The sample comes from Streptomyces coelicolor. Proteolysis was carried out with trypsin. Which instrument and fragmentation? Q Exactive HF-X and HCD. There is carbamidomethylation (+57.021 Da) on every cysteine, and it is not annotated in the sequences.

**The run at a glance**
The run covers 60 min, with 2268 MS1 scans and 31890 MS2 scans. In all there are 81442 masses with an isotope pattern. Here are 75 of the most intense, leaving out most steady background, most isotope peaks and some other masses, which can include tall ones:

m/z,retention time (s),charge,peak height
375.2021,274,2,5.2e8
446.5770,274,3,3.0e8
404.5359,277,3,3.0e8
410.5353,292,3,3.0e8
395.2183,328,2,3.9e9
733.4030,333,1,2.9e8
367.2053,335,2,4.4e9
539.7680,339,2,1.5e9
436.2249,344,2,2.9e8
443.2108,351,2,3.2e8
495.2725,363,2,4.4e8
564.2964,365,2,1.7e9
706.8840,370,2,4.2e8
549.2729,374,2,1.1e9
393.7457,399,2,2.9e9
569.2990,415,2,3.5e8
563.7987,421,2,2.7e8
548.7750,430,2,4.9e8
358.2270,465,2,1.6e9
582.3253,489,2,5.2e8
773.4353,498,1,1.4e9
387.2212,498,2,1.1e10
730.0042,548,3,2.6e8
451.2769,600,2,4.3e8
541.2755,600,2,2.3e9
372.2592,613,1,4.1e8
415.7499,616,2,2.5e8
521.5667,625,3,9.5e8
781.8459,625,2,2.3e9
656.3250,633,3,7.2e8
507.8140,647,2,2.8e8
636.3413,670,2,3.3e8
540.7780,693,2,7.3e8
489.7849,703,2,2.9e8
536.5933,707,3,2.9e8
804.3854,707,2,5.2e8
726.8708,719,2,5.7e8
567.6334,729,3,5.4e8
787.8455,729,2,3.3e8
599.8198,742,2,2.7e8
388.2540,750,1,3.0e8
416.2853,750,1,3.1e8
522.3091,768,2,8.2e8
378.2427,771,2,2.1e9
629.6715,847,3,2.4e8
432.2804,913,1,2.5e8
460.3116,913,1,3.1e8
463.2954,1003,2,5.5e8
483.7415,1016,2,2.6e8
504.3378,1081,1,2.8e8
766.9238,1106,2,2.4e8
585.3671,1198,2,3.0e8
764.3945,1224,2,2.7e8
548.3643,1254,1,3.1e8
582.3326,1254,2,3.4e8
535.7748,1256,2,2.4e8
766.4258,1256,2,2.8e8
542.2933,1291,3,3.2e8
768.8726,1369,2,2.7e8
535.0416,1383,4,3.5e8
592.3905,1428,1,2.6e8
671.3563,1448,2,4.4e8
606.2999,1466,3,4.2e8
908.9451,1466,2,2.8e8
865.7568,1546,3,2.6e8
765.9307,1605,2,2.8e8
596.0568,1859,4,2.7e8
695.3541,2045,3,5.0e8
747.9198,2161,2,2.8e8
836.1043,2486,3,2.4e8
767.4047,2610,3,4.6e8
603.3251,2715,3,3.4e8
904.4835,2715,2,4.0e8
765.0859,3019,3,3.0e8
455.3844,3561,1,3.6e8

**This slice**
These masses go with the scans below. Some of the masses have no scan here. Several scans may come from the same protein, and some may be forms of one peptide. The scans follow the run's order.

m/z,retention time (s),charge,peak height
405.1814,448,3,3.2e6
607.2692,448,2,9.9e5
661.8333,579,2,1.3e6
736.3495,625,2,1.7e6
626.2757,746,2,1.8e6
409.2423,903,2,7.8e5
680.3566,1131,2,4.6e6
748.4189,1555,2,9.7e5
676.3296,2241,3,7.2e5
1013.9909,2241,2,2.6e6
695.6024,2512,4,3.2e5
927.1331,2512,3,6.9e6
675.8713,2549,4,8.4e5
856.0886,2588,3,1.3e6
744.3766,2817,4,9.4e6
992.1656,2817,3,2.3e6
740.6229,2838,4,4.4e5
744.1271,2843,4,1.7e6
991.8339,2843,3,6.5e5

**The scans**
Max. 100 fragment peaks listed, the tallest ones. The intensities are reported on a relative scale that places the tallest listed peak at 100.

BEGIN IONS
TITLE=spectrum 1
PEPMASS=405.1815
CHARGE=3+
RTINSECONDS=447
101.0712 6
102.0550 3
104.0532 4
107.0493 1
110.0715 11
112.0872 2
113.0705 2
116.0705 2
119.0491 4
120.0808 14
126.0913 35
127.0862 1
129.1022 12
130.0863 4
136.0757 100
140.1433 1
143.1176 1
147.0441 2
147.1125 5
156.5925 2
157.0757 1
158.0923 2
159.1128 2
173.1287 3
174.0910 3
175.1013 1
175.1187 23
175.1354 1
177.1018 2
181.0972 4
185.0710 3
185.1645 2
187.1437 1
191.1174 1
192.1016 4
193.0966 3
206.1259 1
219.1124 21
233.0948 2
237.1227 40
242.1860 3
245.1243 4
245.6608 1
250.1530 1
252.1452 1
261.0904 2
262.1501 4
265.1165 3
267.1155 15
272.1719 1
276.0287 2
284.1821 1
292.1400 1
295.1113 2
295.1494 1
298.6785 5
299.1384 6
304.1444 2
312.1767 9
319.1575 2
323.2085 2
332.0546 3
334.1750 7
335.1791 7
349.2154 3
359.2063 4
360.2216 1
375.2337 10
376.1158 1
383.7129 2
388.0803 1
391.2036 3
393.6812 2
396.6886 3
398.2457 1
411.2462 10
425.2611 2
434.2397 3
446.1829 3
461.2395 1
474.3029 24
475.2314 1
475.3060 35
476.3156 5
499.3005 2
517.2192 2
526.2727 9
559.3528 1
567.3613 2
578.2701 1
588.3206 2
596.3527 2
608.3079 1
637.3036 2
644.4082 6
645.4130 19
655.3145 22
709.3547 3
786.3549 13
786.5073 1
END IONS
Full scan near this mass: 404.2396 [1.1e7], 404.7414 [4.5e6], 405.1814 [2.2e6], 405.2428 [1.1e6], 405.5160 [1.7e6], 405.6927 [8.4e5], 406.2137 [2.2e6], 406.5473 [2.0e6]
Assigned peaks: y1 175.1187, y2 312.1767, y2^2+ 156.5925, y3 411.2462, y3^2+ 206.1259, y4 526.2727, y5 655.3145, y6 786.3549, y6^2+ 393.6812, b2 265.1165, y1-NH3 158.0923, y2-NH3 295.1494, y5-H2O 637.3036, y5-H2O^2+ 319.1575, a2 237.1227, internal ME-CO 233.0948, internal ME 261.0904, internal YM-CO 267.1155, internal YM 295.1113, internal MED 376.1158, imm. E 102.0550, imm. M 104.0532, imm. H 110.0715, imm. R-NH3 112.0872, imm. Y 136.0757
Matches:
#1 TYYMEDVHR	secure, 99%
Source protein: Dihydroxy-acid dehydratase (ilvD, O69198)

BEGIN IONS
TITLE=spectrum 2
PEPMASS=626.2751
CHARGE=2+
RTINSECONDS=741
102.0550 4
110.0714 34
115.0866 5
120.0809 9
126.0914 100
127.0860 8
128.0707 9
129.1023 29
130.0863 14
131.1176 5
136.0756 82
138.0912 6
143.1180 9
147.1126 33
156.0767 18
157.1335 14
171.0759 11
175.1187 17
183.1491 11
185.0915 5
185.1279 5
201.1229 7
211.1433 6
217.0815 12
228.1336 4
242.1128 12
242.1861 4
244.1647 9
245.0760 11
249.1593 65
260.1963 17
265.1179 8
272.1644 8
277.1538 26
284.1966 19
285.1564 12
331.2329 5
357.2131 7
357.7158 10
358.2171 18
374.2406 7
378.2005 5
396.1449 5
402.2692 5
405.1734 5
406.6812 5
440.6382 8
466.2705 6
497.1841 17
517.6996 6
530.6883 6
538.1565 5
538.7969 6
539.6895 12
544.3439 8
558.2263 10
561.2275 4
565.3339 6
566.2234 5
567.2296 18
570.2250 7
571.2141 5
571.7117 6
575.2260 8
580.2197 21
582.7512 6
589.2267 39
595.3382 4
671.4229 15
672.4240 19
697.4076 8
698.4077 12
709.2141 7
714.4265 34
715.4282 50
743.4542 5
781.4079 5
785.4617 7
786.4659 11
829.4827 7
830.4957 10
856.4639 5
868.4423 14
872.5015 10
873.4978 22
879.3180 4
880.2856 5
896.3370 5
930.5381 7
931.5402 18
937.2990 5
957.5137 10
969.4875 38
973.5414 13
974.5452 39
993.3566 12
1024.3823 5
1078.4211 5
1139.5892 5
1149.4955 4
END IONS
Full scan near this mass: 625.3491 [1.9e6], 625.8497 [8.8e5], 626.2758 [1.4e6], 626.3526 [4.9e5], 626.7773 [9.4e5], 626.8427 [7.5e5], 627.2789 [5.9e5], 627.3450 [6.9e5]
Assigned peaks: nothing assigned
Matches: not identified

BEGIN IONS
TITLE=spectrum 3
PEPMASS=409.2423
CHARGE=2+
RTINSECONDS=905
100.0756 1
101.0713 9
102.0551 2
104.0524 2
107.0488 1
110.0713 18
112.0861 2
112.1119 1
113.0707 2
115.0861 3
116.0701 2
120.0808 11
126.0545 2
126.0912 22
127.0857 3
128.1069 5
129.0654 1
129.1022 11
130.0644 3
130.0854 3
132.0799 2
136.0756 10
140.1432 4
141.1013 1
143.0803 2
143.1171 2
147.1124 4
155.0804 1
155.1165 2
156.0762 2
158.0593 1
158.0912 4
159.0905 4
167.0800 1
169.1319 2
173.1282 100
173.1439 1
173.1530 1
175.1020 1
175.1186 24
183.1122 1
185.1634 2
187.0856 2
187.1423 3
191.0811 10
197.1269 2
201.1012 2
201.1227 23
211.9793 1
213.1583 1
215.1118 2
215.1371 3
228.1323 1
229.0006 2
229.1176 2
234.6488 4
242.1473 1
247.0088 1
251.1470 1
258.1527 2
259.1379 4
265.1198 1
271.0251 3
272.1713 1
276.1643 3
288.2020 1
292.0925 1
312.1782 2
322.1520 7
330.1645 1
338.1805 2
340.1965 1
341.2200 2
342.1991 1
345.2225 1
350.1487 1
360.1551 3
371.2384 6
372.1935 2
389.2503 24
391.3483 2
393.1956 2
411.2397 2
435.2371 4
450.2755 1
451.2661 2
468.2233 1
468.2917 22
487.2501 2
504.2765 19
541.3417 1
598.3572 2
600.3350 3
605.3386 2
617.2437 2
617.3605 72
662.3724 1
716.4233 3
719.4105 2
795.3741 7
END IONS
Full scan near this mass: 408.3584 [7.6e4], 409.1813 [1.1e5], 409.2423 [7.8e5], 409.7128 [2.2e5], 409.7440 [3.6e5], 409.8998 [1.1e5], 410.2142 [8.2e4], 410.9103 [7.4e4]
Assigned peaks: y1 175.1186, y2 276.1643, y3 389.2503, y4 504.2765, y5 617.3605, y6 716.4233, b2 201.1227, y1-NH3 158.0912, y2-H2O 258.1527, y2-NH3 259.1379, y3-H2O 371.2384, y4-NH3 487.2501, y5-NH3 600.3350, b2-H2O 183.1122, a2 173.1282, internal VL-CO 185.1634, internal LT-CO 187.1423, internal LT-H2O 197.1269, internal VL 213.1583, internal LT 215.1371, internal LD 229.1176, internal DLT 330.1645, internal LDL 342.1991, imm. R-NH3 112.0861
Matches:
#1 TVLDLTR	secure, 98%
Source protein: Dihydroxy-acid dehydratase (ilvD, O69198)

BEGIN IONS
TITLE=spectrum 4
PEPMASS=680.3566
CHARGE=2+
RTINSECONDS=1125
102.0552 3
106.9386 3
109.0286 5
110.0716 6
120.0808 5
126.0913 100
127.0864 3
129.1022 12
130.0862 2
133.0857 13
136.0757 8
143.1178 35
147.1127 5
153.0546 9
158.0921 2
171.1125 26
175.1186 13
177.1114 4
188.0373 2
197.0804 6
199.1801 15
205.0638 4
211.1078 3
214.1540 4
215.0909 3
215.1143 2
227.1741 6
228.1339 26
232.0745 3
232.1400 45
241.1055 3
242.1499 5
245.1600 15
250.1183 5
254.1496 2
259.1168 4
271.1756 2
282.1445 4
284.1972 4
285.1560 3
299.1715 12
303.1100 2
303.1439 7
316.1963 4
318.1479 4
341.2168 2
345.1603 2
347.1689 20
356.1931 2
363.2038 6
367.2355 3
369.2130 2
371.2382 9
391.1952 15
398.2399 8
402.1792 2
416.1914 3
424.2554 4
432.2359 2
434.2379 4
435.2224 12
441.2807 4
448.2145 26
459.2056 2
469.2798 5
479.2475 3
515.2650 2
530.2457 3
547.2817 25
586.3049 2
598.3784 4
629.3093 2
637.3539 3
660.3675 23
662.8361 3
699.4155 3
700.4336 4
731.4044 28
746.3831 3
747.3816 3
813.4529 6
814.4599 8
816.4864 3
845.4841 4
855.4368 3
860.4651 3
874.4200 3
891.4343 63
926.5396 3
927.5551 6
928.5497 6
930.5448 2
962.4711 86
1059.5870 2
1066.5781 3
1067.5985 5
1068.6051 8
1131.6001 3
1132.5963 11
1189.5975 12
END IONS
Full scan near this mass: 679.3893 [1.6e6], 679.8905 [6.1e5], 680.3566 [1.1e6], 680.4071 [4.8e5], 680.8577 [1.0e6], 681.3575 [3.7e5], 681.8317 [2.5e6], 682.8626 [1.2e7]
Assigned peaks: y1 175.1186, y2 232.1400, y3 347.1689, y4 448.2145, y5 547.2817, y6 660.3675, y7 731.4044, y8 891.4343, y9 962.4711, y11 1189.5975, b2 171.1125, b3 228.1339, b4 398.2399, b5 469.2798, b6 629.3093, y1-NH3 158.0921, y2-NH3 215.1143, a2 143.1178, a5 441.2807, internal K(+42.01)A-CO 214.1540, internal AC 232.0745, internal K(+42.01)A 242.1499, internal ALV 284.1972, internal GK(+42.01)A 299.1715, internal ACA 303.1100, internal LGK(+42.01) 341.2168, internal CAL 345.1603, internal K(+42.01)AC 402.1792, imm. K(ac)-NH3 126.0913
Matches:
#1 GLGK(+42.01)ACALVTDGR	secure, 99%
Source protein: Dihydroxy-acid dehydratase (ilvD, O69198)

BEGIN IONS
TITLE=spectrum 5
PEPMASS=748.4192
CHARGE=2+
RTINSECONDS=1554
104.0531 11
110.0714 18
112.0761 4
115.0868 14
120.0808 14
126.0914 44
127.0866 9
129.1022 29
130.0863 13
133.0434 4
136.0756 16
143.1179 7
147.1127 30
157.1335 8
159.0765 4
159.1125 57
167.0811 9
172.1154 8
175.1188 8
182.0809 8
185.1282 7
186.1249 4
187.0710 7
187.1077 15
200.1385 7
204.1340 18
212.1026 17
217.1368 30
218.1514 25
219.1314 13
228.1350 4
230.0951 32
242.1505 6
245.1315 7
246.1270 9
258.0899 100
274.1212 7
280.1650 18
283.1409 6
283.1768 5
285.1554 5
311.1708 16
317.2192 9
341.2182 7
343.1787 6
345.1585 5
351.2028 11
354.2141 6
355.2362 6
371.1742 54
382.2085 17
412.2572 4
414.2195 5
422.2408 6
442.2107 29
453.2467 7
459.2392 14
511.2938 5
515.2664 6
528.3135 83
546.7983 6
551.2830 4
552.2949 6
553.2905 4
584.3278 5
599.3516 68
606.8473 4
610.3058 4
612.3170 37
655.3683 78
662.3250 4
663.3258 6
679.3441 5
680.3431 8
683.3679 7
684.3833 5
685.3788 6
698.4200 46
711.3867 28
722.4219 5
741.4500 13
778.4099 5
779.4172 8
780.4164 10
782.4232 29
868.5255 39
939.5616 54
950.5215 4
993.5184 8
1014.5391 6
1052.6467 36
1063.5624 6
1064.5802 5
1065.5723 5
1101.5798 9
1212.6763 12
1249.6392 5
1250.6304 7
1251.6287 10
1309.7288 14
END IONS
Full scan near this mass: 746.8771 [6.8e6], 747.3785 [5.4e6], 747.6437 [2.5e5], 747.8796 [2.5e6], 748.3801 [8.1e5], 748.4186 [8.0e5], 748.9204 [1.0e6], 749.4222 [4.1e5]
Assigned peaks: y1 147.1127, y2 218.1514, y3 317.2192, y5 528.3135, y6 599.3516, y7 698.4200, y8 868.5255, y9 939.5616, y10 1052.6467, y11 1212.6763, y11^2+ 606.8473, y12 1309.7288, y12^2+ 655.3683, b2 187.1077, b10 1065.5723, y1-H2O 129.1022, y1-NH3 130.0863, y2-H2O 200.1385, b6-H2O 610.3058, b9-H2O 950.5215, a2 159.1125, internal APN 283.1409, internal NVA 285.1554, internal PNV 311.1708, internal AK(+42.01)V 341.2182, internal CLA 345.1585, internal LAK(+42.01) 355.2362, internal PCL 371.1742, internal VAPN 382.2085, internal AK(+42.01)VA 412.2572, internal PCLA 442.2107, internal CLAK(+42.01) 515.2664, internal PCLAK(+42.01) 612.3170, internal PCLAK(+42.01)V 711.3867, imm. K(ac)-NH3 126.0914, imm. C(cam) 133.0434, imm. K(ac) 143.1179
Matches:
#1 SVPCLAK(+42.01)VAPNVAK	secure, 99%
Source protein: Dihydroxy-acid dehydratase (ilvD, O69198)

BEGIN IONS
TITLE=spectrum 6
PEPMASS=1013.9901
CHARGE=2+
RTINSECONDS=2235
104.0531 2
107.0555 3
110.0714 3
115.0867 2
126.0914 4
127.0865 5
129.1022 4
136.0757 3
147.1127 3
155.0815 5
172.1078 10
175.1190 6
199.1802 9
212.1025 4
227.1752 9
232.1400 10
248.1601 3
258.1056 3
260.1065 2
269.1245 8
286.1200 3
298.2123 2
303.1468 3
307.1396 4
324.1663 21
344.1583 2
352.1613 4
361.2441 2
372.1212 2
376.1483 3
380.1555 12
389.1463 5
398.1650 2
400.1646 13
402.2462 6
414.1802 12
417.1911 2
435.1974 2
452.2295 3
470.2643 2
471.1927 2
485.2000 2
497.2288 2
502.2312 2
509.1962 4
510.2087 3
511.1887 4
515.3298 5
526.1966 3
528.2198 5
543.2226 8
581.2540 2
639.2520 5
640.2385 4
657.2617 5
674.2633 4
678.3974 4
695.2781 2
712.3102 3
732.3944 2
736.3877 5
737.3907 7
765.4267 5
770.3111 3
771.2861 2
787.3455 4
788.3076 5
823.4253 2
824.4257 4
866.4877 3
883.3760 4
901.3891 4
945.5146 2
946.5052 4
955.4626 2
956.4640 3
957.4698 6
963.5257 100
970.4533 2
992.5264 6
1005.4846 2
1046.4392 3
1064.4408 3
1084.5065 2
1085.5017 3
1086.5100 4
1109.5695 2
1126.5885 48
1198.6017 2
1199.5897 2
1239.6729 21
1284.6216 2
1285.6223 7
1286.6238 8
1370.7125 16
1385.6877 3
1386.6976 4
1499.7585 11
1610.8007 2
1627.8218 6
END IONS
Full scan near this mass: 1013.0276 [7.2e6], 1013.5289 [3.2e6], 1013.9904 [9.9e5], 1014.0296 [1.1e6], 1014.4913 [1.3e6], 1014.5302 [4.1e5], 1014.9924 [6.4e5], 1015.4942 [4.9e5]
Assigned peaks: y1 175.1190, y2 232.1400, y3 402.2462, y4 515.3298, y5 678.3974, y6 765.4267, y8 963.5257, y9 1126.5885, y10 1239.6729, y11 1370.7125, y12 1499.7585, y13 1627.8218, b3 212.1025, b4 269.1245, b5 400.1646, b6 528.2198, b7 657.2617, b8 788.3076, b9 901.3891, y8-H2O 945.5146, y8-NH3 946.5052, y9-NH3 1109.5695, y13-NH3 1610.8007, b6-H2O 510.2087, b7-H2O 639.2520, b7-NH3 640.2385, b8-NH3 771.2861, b9-H2O 883.3760, b10-H2O 1046.4392, p-NH3^2+ 1005.4846, internal GP-CO 127.0865, internal GP 155.0815, internal MQ 260.1065, internal PGM 286.1200, internal MQE 389.1463, internal PGMQ 414.1802, internal QEML 502.2312, internal PGMQE 543.2226, internal PGMQEM 674.2633, internal PTSYLK(+42.01) 732.3944, imm. M 104.0531, imm. K(ac)-NH3 126.0914, imm. Y 136.0757
Matches:
#1 GGPGMQEMLYPTSYLK(+42.01)GR	secure, 99%
Source protein: Dihydroxy-acid dehydratase (ilvD, O69198)

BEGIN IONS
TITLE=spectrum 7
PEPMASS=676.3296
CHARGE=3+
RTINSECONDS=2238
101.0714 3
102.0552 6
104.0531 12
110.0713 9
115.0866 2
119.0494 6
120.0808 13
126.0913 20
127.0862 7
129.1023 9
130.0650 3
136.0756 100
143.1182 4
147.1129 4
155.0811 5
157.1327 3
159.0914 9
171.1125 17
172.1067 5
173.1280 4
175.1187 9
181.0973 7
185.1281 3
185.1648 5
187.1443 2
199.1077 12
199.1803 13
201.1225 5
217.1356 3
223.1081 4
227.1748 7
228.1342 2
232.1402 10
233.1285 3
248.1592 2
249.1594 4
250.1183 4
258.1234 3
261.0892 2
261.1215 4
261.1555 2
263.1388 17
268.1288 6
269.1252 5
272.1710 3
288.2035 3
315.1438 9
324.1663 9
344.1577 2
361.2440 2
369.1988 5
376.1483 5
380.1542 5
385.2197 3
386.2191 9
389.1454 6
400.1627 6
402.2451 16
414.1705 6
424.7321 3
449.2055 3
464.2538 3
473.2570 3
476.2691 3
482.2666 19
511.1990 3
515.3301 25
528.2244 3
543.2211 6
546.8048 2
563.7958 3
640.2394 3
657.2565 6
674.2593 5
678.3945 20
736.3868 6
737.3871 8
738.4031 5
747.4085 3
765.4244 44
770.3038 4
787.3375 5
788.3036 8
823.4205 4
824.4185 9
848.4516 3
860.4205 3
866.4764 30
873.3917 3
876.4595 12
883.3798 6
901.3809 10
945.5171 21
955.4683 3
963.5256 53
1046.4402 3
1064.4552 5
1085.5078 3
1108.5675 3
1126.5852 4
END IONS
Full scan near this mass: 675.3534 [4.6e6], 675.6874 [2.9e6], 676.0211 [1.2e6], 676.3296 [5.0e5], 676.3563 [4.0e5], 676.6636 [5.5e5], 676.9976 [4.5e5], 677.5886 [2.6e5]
The same neutral mass as scan 6, at another charge and at about the same time. The peaks in common include that scan's y1, y2, y3, y4, y5, y6, y8 and y9.
Assigned peaks: y1 175.1187, y2 232.1402, y3 402.2451, y4 515.3301, y5 678.3945, y6 765.4244, y7 866.4764, y8 963.5256, y8^2+ 482.2666, y9 1126.5852, y9^2+ 563.7958, b4 269.1252, b5 400.1627, b6 528.2244, b7 657.2565, b8 788.3036, b9 901.3809, b10 1064.4552, y3-NH3 385.2197, y6-H2O 747.4085, y7-H2O 848.4516, y7-H2O^2+ 424.7321, y8-H2O 945.5171, y8-H2O^2+ 473.2570, y9-H2O 1108.5675, b6-NH3 511.1990, b7-NH3 640.2394, b8-H2O 770.3038, b9-H2O 883.3798, b10-H2O 1046.4402, a9 873.3917, internal GP-CO 127.0862, internal GP 155.0811, internal PT-CO 171.1125, internal PT-H2O 181.0973, internal PT 199.1077, internal K(+42.01)G 228.1342, internal YP-CO 233.1285, internal EM 261.0892, internal YP 261.1215, internal MQE 389.1454, internal YPTS 449.2055, internal PGMQE 543.2211, internal PGMQEM 674.2593, imm. Q 101.0714, imm. E 102.0552, imm. M 104.0531, imm. K(ac)-NH3 126.0913, imm. Y 136.0756, imm. K(ac) 143.1182
Matches:
#1 GGPGMQEMLYPTSYLK(+42.01)GR	secure, 99%
Source protein: Dihydroxy-acid dehydratase (ilvD, O69198)

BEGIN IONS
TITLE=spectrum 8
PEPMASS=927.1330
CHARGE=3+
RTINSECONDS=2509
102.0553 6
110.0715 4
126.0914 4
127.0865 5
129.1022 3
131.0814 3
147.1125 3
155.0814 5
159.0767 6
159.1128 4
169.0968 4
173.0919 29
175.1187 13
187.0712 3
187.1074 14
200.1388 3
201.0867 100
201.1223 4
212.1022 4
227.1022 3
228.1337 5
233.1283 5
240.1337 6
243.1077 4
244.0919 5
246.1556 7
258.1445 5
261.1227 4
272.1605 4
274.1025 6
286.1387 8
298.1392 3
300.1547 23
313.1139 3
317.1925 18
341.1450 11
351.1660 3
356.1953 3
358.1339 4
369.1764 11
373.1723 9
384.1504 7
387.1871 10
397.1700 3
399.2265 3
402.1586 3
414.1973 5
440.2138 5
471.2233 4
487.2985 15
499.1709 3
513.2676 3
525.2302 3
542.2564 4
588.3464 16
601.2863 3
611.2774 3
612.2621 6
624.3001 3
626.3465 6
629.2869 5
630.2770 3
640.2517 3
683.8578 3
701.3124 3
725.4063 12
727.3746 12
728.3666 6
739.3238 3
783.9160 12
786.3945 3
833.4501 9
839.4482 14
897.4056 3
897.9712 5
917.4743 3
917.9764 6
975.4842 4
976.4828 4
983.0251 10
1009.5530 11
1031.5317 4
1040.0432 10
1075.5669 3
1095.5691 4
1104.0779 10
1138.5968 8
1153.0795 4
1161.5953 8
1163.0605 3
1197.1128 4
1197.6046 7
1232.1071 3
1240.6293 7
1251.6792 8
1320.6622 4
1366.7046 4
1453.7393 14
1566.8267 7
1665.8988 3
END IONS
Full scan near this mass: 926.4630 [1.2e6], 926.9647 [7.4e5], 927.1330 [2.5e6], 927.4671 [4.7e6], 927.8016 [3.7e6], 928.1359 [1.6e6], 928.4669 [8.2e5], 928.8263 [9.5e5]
Assigned peaks: y1 175.1187, y2 246.1556, y3 317.1925, y5 487.2985, y6 588.3464, y7 725.4063, y8 839.4482, y9 1009.5530, y10 1138.5968, y11 1251.6792, y11^2+ 626.3465, y12 1366.7046, y12^2+ 683.8578, y13 1453.7393, y13^2+ 727.3746, y14 1566.8267, y14^2+ 783.9160, y15 1665.8988, y15^2+ 833.4501, y16^2+ 897.9712, y18^2+ 983.0251, y19^2+ 1040.0432, y20^2+ 1075.5669, y21^2+ 1104.0779, y22^2+ 1161.5953, y23^2+ 1197.1128, y24^2+ 1240.6293, b2 201.0867, b3 300.1547, b4 387.1871, b7 630.2770, b8 701.3124, b24^2+ 1232.1071, y17-H2O^2+ 917.4743, y17-NH3^2+ 917.9764, y19-NH3^2+ 1031.5317, y21-NH3^2+ 1095.5691, y22-NH3^2+ 1153.0795, b4-H2O 369.1764, b5-H2O 440.2138, b7-H2O 612.2621, a2 173.0919, a3 272.1605, internal SA-CO 131.0814, internal SA 159.0767, internal VS-CO 159.1128, internal VS-H2O 169.0968, internal AD 187.0712, internal VS 187.1074, internal NL-CO 200.1388, internal IS 201.1223, internal NL 228.1337, internal VSA-H2O 240.1337, internal GAN 243.1077, internal ADG 244.0919, internal VSA 258.1445, internal SAD 274.1025, internal GEV 286.1387, internal GANL 356.1953, internal DGAN 358.1339, internal VSAD 373.1723, internal LGEV 399.2265, internal EK(+42.01)N 414.1973, imm. E 102.0553, imm. H 110.0715, imm. K(ac)-NH3 126.0914, y23^2+ isotope 1197.6046
Matches:
#1 AEVSADGANLGEVISDLEK(+42.01)NHTGIAAR	secure, 99%
Source protein: MoaD/ThiS family protein (SCO4294, Q9KXU7)

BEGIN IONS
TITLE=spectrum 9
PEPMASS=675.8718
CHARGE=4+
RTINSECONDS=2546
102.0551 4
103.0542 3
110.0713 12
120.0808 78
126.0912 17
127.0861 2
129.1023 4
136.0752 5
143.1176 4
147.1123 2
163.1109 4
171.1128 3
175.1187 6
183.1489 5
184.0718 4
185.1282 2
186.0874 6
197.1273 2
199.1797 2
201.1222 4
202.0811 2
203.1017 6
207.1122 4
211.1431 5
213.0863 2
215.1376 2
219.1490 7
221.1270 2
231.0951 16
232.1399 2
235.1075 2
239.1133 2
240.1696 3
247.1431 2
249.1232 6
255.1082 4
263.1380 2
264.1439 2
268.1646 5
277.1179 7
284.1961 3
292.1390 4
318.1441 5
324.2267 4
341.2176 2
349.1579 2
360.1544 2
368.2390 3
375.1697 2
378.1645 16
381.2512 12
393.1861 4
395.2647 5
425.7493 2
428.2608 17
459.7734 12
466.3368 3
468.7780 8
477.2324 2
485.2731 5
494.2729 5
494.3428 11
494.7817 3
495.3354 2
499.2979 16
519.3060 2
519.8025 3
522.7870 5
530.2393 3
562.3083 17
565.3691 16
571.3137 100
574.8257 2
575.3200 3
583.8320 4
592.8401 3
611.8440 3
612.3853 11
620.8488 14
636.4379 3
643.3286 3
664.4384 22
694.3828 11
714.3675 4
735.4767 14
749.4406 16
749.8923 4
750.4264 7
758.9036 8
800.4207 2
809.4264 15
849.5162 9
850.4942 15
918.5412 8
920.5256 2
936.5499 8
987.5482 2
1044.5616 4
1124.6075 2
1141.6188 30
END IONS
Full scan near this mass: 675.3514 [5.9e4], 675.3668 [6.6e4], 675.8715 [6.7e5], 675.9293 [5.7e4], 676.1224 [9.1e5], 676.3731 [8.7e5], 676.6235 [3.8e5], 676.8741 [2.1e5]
Assigned peaks: y1 175.1187, y2 232.1399, y4 428.2608, y5 499.2979, y6 612.3853, y7 749.4406, y8 850.4942, y8^2+ 425.7493, y9 987.5482, y9^2+ 494.2729, y10 1044.5616, y10^2+ 522.7870, y11 1141.6188, y11^2+ 571.3137, y12^2+ 620.8488, y13^2+ 694.3828, y14^2+ 758.9036, y15^2+ 809.4264, b2 268.1646, b3 381.2512, b5 565.3691, b6 664.4384, b7 735.4767, b7^2+ 368.2390, b8 849.5162, b9 936.5499, b9^2+ 468.7780, b11^2+ 592.8401, y9-H2O^2+ 485.2731, y11-H2O^2+ 562.3083, y12-H2O^2+ 611.8440, y14-H2O^2+ 749.8923, y15-H2O^2+ 800.4207, b9-H2O 918.5412, b9-H2O^2+ 459.7734, b11-H2O^2+ 583.8320, a1 143.1176, a2 240.1696, internal AV 171.1128, internal PI-CO 183.1489, internal NS-H2O 184.0718, internal IA 185.1282, internal AN 186.0874, internal VP 197.1273, internal NS 202.0811, internal TE-CO 203.1017, internal SF-CO 207.1122, internal PI 211.1431, internal TE-H2O 213.0863, internal FV-CO 219.1490, internal FT-CO 221.1270, internal TE 231.0951, internal SF 235.1075, internal HT 239.1133, internal FV 247.1431, internal FT 249.1232, internal EF 277.1179, internal IAV 284.1961, internal PGH 292.1390, internal PII 324.2267, internal FTE-H2O 360.1544, internal FTE 378.1645, internal PGHT 393.1861, internal PIIA 395.2647, internal TEFV 477.2324, internal PGHTHL 643.3286, imm. E 102.0551, imm. H 110.0713, imm. F 120.0808, imm. K(ac)-NH3 126.0912
Matches:
#1 K(+42.01)PIIAVANSFTEFVPGHTHLAPVGR	probable, 90%
#2 (+42.01)-KPIIAVANSFTEFVPGHTHLAPVGR	outside chance, 5%
Localization is not certain.
Source protein: Dihydroxy-acid dehydratase (ilvD, O69198)

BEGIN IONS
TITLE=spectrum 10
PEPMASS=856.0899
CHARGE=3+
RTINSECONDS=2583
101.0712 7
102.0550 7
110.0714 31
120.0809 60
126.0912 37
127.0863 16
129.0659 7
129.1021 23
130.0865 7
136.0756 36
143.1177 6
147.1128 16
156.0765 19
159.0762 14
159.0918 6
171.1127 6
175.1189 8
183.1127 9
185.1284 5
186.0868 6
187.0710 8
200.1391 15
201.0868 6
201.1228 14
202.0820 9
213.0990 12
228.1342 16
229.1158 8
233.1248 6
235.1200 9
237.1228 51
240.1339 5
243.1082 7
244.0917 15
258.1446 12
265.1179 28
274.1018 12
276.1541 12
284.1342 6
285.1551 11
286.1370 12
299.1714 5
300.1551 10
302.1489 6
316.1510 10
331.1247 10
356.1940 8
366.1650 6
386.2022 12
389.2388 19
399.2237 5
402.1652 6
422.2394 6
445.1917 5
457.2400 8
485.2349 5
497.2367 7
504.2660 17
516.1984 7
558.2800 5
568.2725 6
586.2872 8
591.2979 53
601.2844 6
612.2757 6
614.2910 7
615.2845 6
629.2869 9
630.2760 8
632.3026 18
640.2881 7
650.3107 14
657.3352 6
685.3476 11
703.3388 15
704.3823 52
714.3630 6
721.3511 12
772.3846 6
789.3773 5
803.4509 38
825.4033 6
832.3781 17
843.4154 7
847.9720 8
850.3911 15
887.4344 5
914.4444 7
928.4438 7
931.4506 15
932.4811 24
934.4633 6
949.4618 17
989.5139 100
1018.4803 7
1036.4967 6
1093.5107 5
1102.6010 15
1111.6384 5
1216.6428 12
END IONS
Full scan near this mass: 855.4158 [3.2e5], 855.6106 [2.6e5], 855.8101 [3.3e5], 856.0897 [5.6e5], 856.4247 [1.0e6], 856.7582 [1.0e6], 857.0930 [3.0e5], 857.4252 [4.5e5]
Assigned peaks: y1 147.1128, y2 276.1541, y3 389.2388, y4 504.2660, y5 591.2979, y6 704.3823, y7 803.4509, y9 989.5139, y10 1102.6010, y11 1216.6428, b2 265.1179, b3 366.1650, b6 650.3107, b7 721.3511, b8 850.3911, b9 949.4618, b10 1036.4967, b13^2+ 640.2881, b16^2+ 789.3773, y1-H2O 129.1021, y1-NH3 130.0865, y2-H2O 258.1446, y18-H2O^2+ 914.4444, b6-H2O 632.3026, b7-H2O 703.3388, b8-H2O 832.3781, b9-H2O 931.4506, b10-H2O 1018.4803, a2 237.1228, internal GA-CO 101.0712, internal GA 129.0659, internal TG 159.0762, internal LG 171.1127, internal IS-H2O 183.1127, internal AN 186.0868, internal AD 187.0710, internal GK(+42.01)-CO 200.1391, internal AE 201.0868, internal IS 201.1228, internal GK(+42.01) 228.1342, internal EV 229.1158, internal GAN 243.1082, internal ADG 244.0917, internal SAD 274.1018, internal GGK(+42.01) 285.1551, internal GEV 286.1370, internal GK(+42.01)A 299.1714, internal AEV 300.1551, internal EVS 316.1510, internal SADG 331.1247, internal GGK(+42.01)A 356.1940, internal TGGK(+42.01) 386.2022, internal LGEV 399.2237, internal SDLE 445.1917, imm. E 102.0550, imm. K(ac)-NH3 126.0912, imm. Y 136.0756, imm. K(ac) 143.1177
Matches:
#1 TYTGGK(+42.01)AEVSADGANLGEVISDLEK	secure, 99%
Source protein: MoaD/ThiS family protein (SCO4294, Q9KXU7)

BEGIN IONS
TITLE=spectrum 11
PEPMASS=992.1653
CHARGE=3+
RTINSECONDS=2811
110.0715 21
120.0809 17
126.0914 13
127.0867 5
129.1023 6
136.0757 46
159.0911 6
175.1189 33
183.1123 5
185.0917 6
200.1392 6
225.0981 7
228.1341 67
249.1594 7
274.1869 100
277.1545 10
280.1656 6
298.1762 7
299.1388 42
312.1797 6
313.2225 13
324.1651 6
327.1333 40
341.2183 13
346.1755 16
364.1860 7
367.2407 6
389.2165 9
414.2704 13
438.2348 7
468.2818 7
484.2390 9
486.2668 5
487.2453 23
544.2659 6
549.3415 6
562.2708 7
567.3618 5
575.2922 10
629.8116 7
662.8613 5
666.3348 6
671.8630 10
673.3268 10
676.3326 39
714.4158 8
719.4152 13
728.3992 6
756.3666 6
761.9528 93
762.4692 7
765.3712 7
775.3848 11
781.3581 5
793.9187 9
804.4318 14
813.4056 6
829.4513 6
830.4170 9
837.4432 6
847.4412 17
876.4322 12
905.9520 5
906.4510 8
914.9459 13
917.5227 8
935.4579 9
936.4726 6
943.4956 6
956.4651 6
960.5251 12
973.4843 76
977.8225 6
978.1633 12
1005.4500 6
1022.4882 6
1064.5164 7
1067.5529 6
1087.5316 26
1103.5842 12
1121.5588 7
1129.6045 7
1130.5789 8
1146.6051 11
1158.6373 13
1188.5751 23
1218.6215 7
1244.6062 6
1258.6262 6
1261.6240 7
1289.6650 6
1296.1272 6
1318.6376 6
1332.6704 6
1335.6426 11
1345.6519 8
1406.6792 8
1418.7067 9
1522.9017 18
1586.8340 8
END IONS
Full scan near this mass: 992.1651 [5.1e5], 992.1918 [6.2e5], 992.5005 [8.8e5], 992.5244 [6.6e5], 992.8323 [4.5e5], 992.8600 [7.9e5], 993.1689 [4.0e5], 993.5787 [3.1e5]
Assigned peaks: y1 175.1189, y2 274.1869, y3 389.2165, y4 575.2922, y6 847.4412, y7 960.5251, y8 1146.6051, y9 1261.6240, y10 1332.6704, b3 228.1341, b4 341.2183, b9 935.4579, b10 1022.4882, b11 1121.5588, b12 1258.6262, b12^2+ 629.8116, b13 1345.6519, b13^2+ 673.3268, b15^2+ 765.3712, b18^2+ 914.9459, b20^2+ 1064.5164, y6-NH3 830.4170, y7-NH3 943.4956, y9-NH3 1244.6062, b5-NH3 438.2348, b15-H2O^2+ 756.3666, b16-NH3^2+ 813.4056, a3 200.1392, a4 313.2225, internal PSL-H2O 280.1656, internal PSL 298.1762, internal VHS 324.1651, internal PSLAD 484.2390, imm. H 110.0715, imm. W 159.0911
Matches:
#1 GGLLNEDVHSVHSPSLADWLK(+43.01)TWDVR	probable, 90%
Source protein: Dihydroxy-acid dehydratase (ilvD, O69198)

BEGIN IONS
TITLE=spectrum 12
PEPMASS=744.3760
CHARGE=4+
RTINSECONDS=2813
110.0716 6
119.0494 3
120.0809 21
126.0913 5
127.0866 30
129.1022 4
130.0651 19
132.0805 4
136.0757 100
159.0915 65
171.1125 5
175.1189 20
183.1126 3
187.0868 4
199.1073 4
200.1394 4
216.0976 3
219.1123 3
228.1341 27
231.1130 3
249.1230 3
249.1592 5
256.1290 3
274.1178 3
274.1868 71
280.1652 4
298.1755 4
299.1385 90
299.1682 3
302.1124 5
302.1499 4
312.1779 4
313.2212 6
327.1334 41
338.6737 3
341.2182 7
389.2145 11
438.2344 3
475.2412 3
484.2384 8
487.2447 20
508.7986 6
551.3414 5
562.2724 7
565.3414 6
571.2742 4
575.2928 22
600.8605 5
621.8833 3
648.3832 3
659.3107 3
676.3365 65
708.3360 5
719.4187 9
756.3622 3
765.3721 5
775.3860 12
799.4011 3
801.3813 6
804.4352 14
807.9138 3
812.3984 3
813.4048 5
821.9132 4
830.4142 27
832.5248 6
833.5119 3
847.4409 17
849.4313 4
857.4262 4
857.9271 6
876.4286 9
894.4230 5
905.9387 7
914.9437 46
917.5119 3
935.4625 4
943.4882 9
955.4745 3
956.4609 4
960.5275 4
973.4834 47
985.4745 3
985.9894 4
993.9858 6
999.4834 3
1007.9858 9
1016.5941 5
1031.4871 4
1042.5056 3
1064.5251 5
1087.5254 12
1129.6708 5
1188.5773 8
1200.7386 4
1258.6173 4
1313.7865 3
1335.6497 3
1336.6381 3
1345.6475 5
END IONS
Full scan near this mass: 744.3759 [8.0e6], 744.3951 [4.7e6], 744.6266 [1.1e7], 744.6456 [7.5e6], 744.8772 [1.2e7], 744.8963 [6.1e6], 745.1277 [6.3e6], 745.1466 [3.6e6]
Assigned peaks: y1 175.1189, y2 274.1868, y3 389.2145, y4 575.2928, y5 676.3365, y5^2+ 338.6737, b3 228.1341, b4 341.2182, b9 935.4625, b12 1258.6173, b13 1345.6475, b15^2+ 765.3721, b16^2+ 821.9132, b17^2+ 857.4262, b18^2+ 914.9437, b19^2+ 1007.9858, b20^2+ 1064.5251, y5-NH3 659.3107, y14-H2O^2+ 849.4313, b5-NH3 438.2344, b15-H2O^2+ 756.3622, b16-NH3^2+ 813.4048, b18-H2O^2+ 905.9387, a3 200.1394, a4 313.2212, internal PSL-H2O 280.1652, internal PSL 298.1755, internal PSLAD 484.2384, imm. H 110.0716, imm. K(ac)-NH3 126.0913, imm. W 159.0915, b17^2+ isotope 857.9271
Matches:
#1 GGLLNEDVHSVHSPSLADWLK(+42.01)TWDVR with an M+1 precursor	secure, 99%
Source protein: Dihydroxy-acid dehydratase (ilvD, O69198)

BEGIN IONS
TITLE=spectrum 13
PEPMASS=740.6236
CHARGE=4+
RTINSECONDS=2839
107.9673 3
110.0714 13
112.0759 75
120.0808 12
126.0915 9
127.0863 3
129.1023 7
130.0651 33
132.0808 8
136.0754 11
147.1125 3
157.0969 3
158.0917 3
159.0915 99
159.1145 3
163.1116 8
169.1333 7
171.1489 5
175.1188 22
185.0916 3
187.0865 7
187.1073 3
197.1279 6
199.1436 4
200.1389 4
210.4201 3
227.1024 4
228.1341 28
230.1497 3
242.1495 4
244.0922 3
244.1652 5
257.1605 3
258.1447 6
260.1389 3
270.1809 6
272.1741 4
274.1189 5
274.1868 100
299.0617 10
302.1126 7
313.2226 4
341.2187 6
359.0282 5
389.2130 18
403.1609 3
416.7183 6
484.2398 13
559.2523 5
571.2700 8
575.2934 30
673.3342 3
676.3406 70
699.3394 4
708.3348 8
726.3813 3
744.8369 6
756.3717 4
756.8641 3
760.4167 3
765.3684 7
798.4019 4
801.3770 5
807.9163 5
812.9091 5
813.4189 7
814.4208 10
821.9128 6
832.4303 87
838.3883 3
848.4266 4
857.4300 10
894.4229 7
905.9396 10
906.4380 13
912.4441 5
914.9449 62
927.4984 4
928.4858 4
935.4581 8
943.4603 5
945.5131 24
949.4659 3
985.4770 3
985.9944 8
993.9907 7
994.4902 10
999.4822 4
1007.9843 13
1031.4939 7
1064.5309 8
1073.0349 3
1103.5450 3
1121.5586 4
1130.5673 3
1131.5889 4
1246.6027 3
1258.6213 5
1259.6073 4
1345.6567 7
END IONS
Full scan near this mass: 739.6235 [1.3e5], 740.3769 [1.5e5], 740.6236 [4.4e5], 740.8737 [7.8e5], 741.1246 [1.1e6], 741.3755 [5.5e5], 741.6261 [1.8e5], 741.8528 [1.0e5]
Compared with scan 11, this peptide measures about 15.01 Da lighter. The peaks in common include that scan's b13^2+, b15^2+, b18^2+, b20^2+, y1, y2, y3 and y4. Shifted by that mass: scan 11's y6 to 832.4303, y7 to 945.5131, y8 to 1131.5889.
Assigned peaks: y1 175.1188, y2 274.1868, y3 389.2130, y4 575.2934, y5 676.3406, y6 832.4303, y6^2+ 416.7183, y7 945.5131, y8 1131.5889, y13^2+ 807.9163, b3 228.1341, b4 341.2187, b8 798.4019, b9 935.4581, b11 1121.5586, b12 1258.6213, b13 1345.6567, b13^2+ 673.3342, b15^2+ 765.3684, b16^2+ 821.9128, b17^2+ 857.4300, b18^2+ 914.9449, b19^2+ 1007.9843, b20^2+ 1064.5309, y1-NH3 158.0917, y2-NH3 257.1605, y6-H2O 814.4208, y7-H2O 927.4984, y7-NH3 928.4858, y18-NH3^2+ 1073.0349, b11-H2O 1103.5450, b15-H2O^2+ 756.3717, b15-NH3^2+ 756.8641, b16-H2O^2+ 812.9091, b17-H2O^2+ 848.4266, b18-H2O^2+ 905.9396, b18-NH3^2+ 906.4380, a3 200.1389, a4 313.2226, internal SP-CO 157.0969, internal SV-CO 159.1145, internal SP 185.0916, internal SV 187.1073, internal K(+27.99)T-CO 230.1497, internal NE 244.0922, internal K(+27.99)T 258.1447, internal LK(+27.99) 270.1809, internal DW-CO 274.1189, internal DW 302.1126, internal TWD 403.1609, internal PSLAD 484.2398, internal K(+27.99)TWD 559.2523, imm. H 110.0714, imm. W 159.0915
Matches:
#1 GGLLNEDVHSVHSPSLADWLK(+27.99)TWDVR	probable, 90%
Source protein: Dihydroxy-acid dehydratase (ilvD, O69198)

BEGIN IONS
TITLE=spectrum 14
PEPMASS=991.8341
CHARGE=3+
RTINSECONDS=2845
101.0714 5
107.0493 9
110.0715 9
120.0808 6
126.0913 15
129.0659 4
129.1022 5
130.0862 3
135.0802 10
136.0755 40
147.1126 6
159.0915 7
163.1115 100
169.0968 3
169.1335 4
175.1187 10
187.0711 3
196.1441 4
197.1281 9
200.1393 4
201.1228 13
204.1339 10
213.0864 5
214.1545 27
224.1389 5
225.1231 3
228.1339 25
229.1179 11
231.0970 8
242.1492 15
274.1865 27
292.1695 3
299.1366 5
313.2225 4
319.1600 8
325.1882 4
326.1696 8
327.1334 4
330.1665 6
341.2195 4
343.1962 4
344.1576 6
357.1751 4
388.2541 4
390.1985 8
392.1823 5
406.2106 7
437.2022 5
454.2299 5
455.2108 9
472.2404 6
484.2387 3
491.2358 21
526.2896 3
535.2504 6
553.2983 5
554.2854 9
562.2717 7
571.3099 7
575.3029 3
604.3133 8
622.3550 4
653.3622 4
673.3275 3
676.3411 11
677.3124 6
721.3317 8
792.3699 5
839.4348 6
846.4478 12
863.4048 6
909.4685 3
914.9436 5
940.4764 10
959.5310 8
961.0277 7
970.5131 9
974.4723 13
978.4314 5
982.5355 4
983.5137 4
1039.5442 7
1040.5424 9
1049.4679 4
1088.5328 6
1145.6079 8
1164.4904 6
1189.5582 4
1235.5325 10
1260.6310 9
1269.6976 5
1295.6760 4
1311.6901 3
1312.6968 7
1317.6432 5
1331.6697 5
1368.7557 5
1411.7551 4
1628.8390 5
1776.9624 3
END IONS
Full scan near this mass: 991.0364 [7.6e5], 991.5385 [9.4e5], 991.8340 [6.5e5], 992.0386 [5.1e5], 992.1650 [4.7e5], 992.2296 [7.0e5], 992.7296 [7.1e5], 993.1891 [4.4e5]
Against scan 11, this peptide measures about 0.99 Da lighter. Recurring here: that scan's b3, b4, b13^2+, b18^2+, y1 and y2. Shifted by that mass: scan 11's y6 to 846.4478, y7 to 959.5310, y8 to 1145.6079, y9 to 1260.6310, y10 to 1331.6697.
Assigned peaks: y1 175.1187, y2 274.1865, y5 676.3411, y6 846.4478, y7 959.5310, y8 1145.6079, y9 1260.6310, y10 1331.6697, y13 1628.8390, b3 228.1339, b4 341.2195, b13^2+ 673.3275, b18^2+ 914.9436, a3 200.1393, a4 313.2225, internal LNE 357.1751, internal PSLAD 484.2387, imm. H 110.0715, imm. K(ac)-NH3 126.0913, imm. W 159.0915
Matches:
#1 GGLLNEDVHSVHSPSLADWLK(+42.01)TWDVR	secure, 99%
Source protein: Dihydroxy-acid dehydratase (ilvD, O69198)

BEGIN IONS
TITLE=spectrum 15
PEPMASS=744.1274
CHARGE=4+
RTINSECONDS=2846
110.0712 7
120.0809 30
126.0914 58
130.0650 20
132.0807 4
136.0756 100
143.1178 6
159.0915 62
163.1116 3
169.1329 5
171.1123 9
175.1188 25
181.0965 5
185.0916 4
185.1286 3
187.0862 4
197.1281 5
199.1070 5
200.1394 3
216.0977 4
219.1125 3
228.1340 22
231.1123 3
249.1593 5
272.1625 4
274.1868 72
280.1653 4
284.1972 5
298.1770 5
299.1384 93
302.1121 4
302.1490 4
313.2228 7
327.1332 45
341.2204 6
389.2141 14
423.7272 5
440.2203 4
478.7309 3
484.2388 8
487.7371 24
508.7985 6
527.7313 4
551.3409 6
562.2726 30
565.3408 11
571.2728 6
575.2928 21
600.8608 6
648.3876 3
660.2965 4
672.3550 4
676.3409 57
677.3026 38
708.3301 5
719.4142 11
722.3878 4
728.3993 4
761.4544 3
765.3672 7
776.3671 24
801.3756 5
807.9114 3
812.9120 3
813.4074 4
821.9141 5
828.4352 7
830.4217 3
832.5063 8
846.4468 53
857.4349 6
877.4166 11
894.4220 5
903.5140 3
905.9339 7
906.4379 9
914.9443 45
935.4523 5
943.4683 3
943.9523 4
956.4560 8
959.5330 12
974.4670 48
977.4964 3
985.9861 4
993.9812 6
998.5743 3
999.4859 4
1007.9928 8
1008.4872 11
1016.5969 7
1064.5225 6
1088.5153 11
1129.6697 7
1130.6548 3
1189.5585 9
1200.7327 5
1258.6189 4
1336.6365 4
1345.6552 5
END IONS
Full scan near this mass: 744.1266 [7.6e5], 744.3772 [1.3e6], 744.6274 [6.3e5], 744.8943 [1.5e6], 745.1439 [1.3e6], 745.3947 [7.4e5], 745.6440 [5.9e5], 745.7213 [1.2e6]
Same neutral mass as scan 14, in a different charge state and at about the same time. Shared peaks include scan 14's b3, b4, b18^2+, y1, y2, y5, y6 and y7.
Assigned peaks: y1 175.1188, y2 274.1868, y3 389.2141, y4 575.2928, y5 676.3409, y6 846.4468, y6^2+ 423.7272, y7 959.5330, b3 228.1340, b4 341.2204, b9 935.4523, b12 1258.6189, b13 1345.6552, b15^2+ 765.3672, b16^2+ 821.9141, b17^2+ 857.4349, b18^2+ 914.9443, b19^2+ 1007.9928, b20^2+ 1064.5225, y6-H2O 828.4352, b16-H2O^2+ 812.9120, b16-NH3^2+ 813.4074, b18-H2O^2+ 905.9339, b18-NH3^2+ 906.4379, a3 200.1394, a4 313.2228, internal SLA 272.1625, internal PSL-H2O 280.1653, internal GLL 284.1972, internal PSL 298.1770, internal PSLAD 484.2388, imm. H 110.0712, imm. K(ac)-NH3 126.0914, imm. K(ac) 143.1178, imm. W 159.0915, b19^2+ isotope 1008.4872
Matches:
#1 GGLLNEDVHSVHSPSLADWLK(+42.01)TWDVR	secure, 99%
Source protein: Dihydroxy-acid dehydratase (ilvD, O69198)

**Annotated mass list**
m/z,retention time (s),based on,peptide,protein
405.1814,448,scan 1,TYYMEDVHR,ilvD
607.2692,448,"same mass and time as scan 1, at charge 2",TYYMEDVHR,ilvD
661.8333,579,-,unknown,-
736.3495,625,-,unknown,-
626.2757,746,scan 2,unknown,-
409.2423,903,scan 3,TVLDLTR,ilvD
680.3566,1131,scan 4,GLGK(+42.01)ACALVTDGR,ilvD
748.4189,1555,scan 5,SVPCLAK(+42.01)VAPNVAK,ilvD
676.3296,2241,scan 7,GGPGMQEMLYPTSYLK(+42.01)GR,ilvD
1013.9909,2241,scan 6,GGPGMQEMLYPTSYLK(+42.01)GR,ilvD
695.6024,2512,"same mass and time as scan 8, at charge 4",AEVSADGANLGEVISDLEK(+42.01)NHTGIAAR,MoaD/ThiS family protein (Q9KXU7)
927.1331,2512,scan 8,AEVSADGANLGEVISDLEK(+42.01)NHTGIAAR,MoaD/ThiS family protein (Q9KXU7)
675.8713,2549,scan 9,K(+42.01)PIIAVANSFTEFVPGHTHLAPVGR (site uncertain),ilvD
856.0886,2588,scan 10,TYTGGK(+42.01)AEVSADGANLGEVISDLEK,MoaD/ThiS family protein (Q9KXU7)
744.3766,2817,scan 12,GGLLNEDVHSVHSPSLADWLK(+42.01)TWDVR with an M+1 precursor,ilvD
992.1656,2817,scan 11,GGLLNEDVHSVHSPSLADWLK(+43.01)TWDVR,ilvD
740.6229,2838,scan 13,GGLLNEDVHSVHSPSLADWLK(+27.99)TWDVR,ilvD
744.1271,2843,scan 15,GGLLNEDVHSVHSPSLADWLK(+42.01)TWDVR,ilvD
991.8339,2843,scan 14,GGLLNEDVHSVHSPSLADWLK(+42.01)TWDVR,ilvD

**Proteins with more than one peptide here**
- Scans 1, 3, 4, 5, 6, 7, 9, 11, 12, 13, 14 and 15: 7 peptides of Dihydroxy-acid dehydratase (ilvD, O69198). These scans cover residues 35-59, 240-246, 309-322, 325-333, 347-372 and 491-521 of its 617 residues.
- Scans 8 and 10: 2 peptides of MoaD/ThiS family protein (SCO4294, Q9KXU7). These scans cover residues 13-45 of its 91 residues.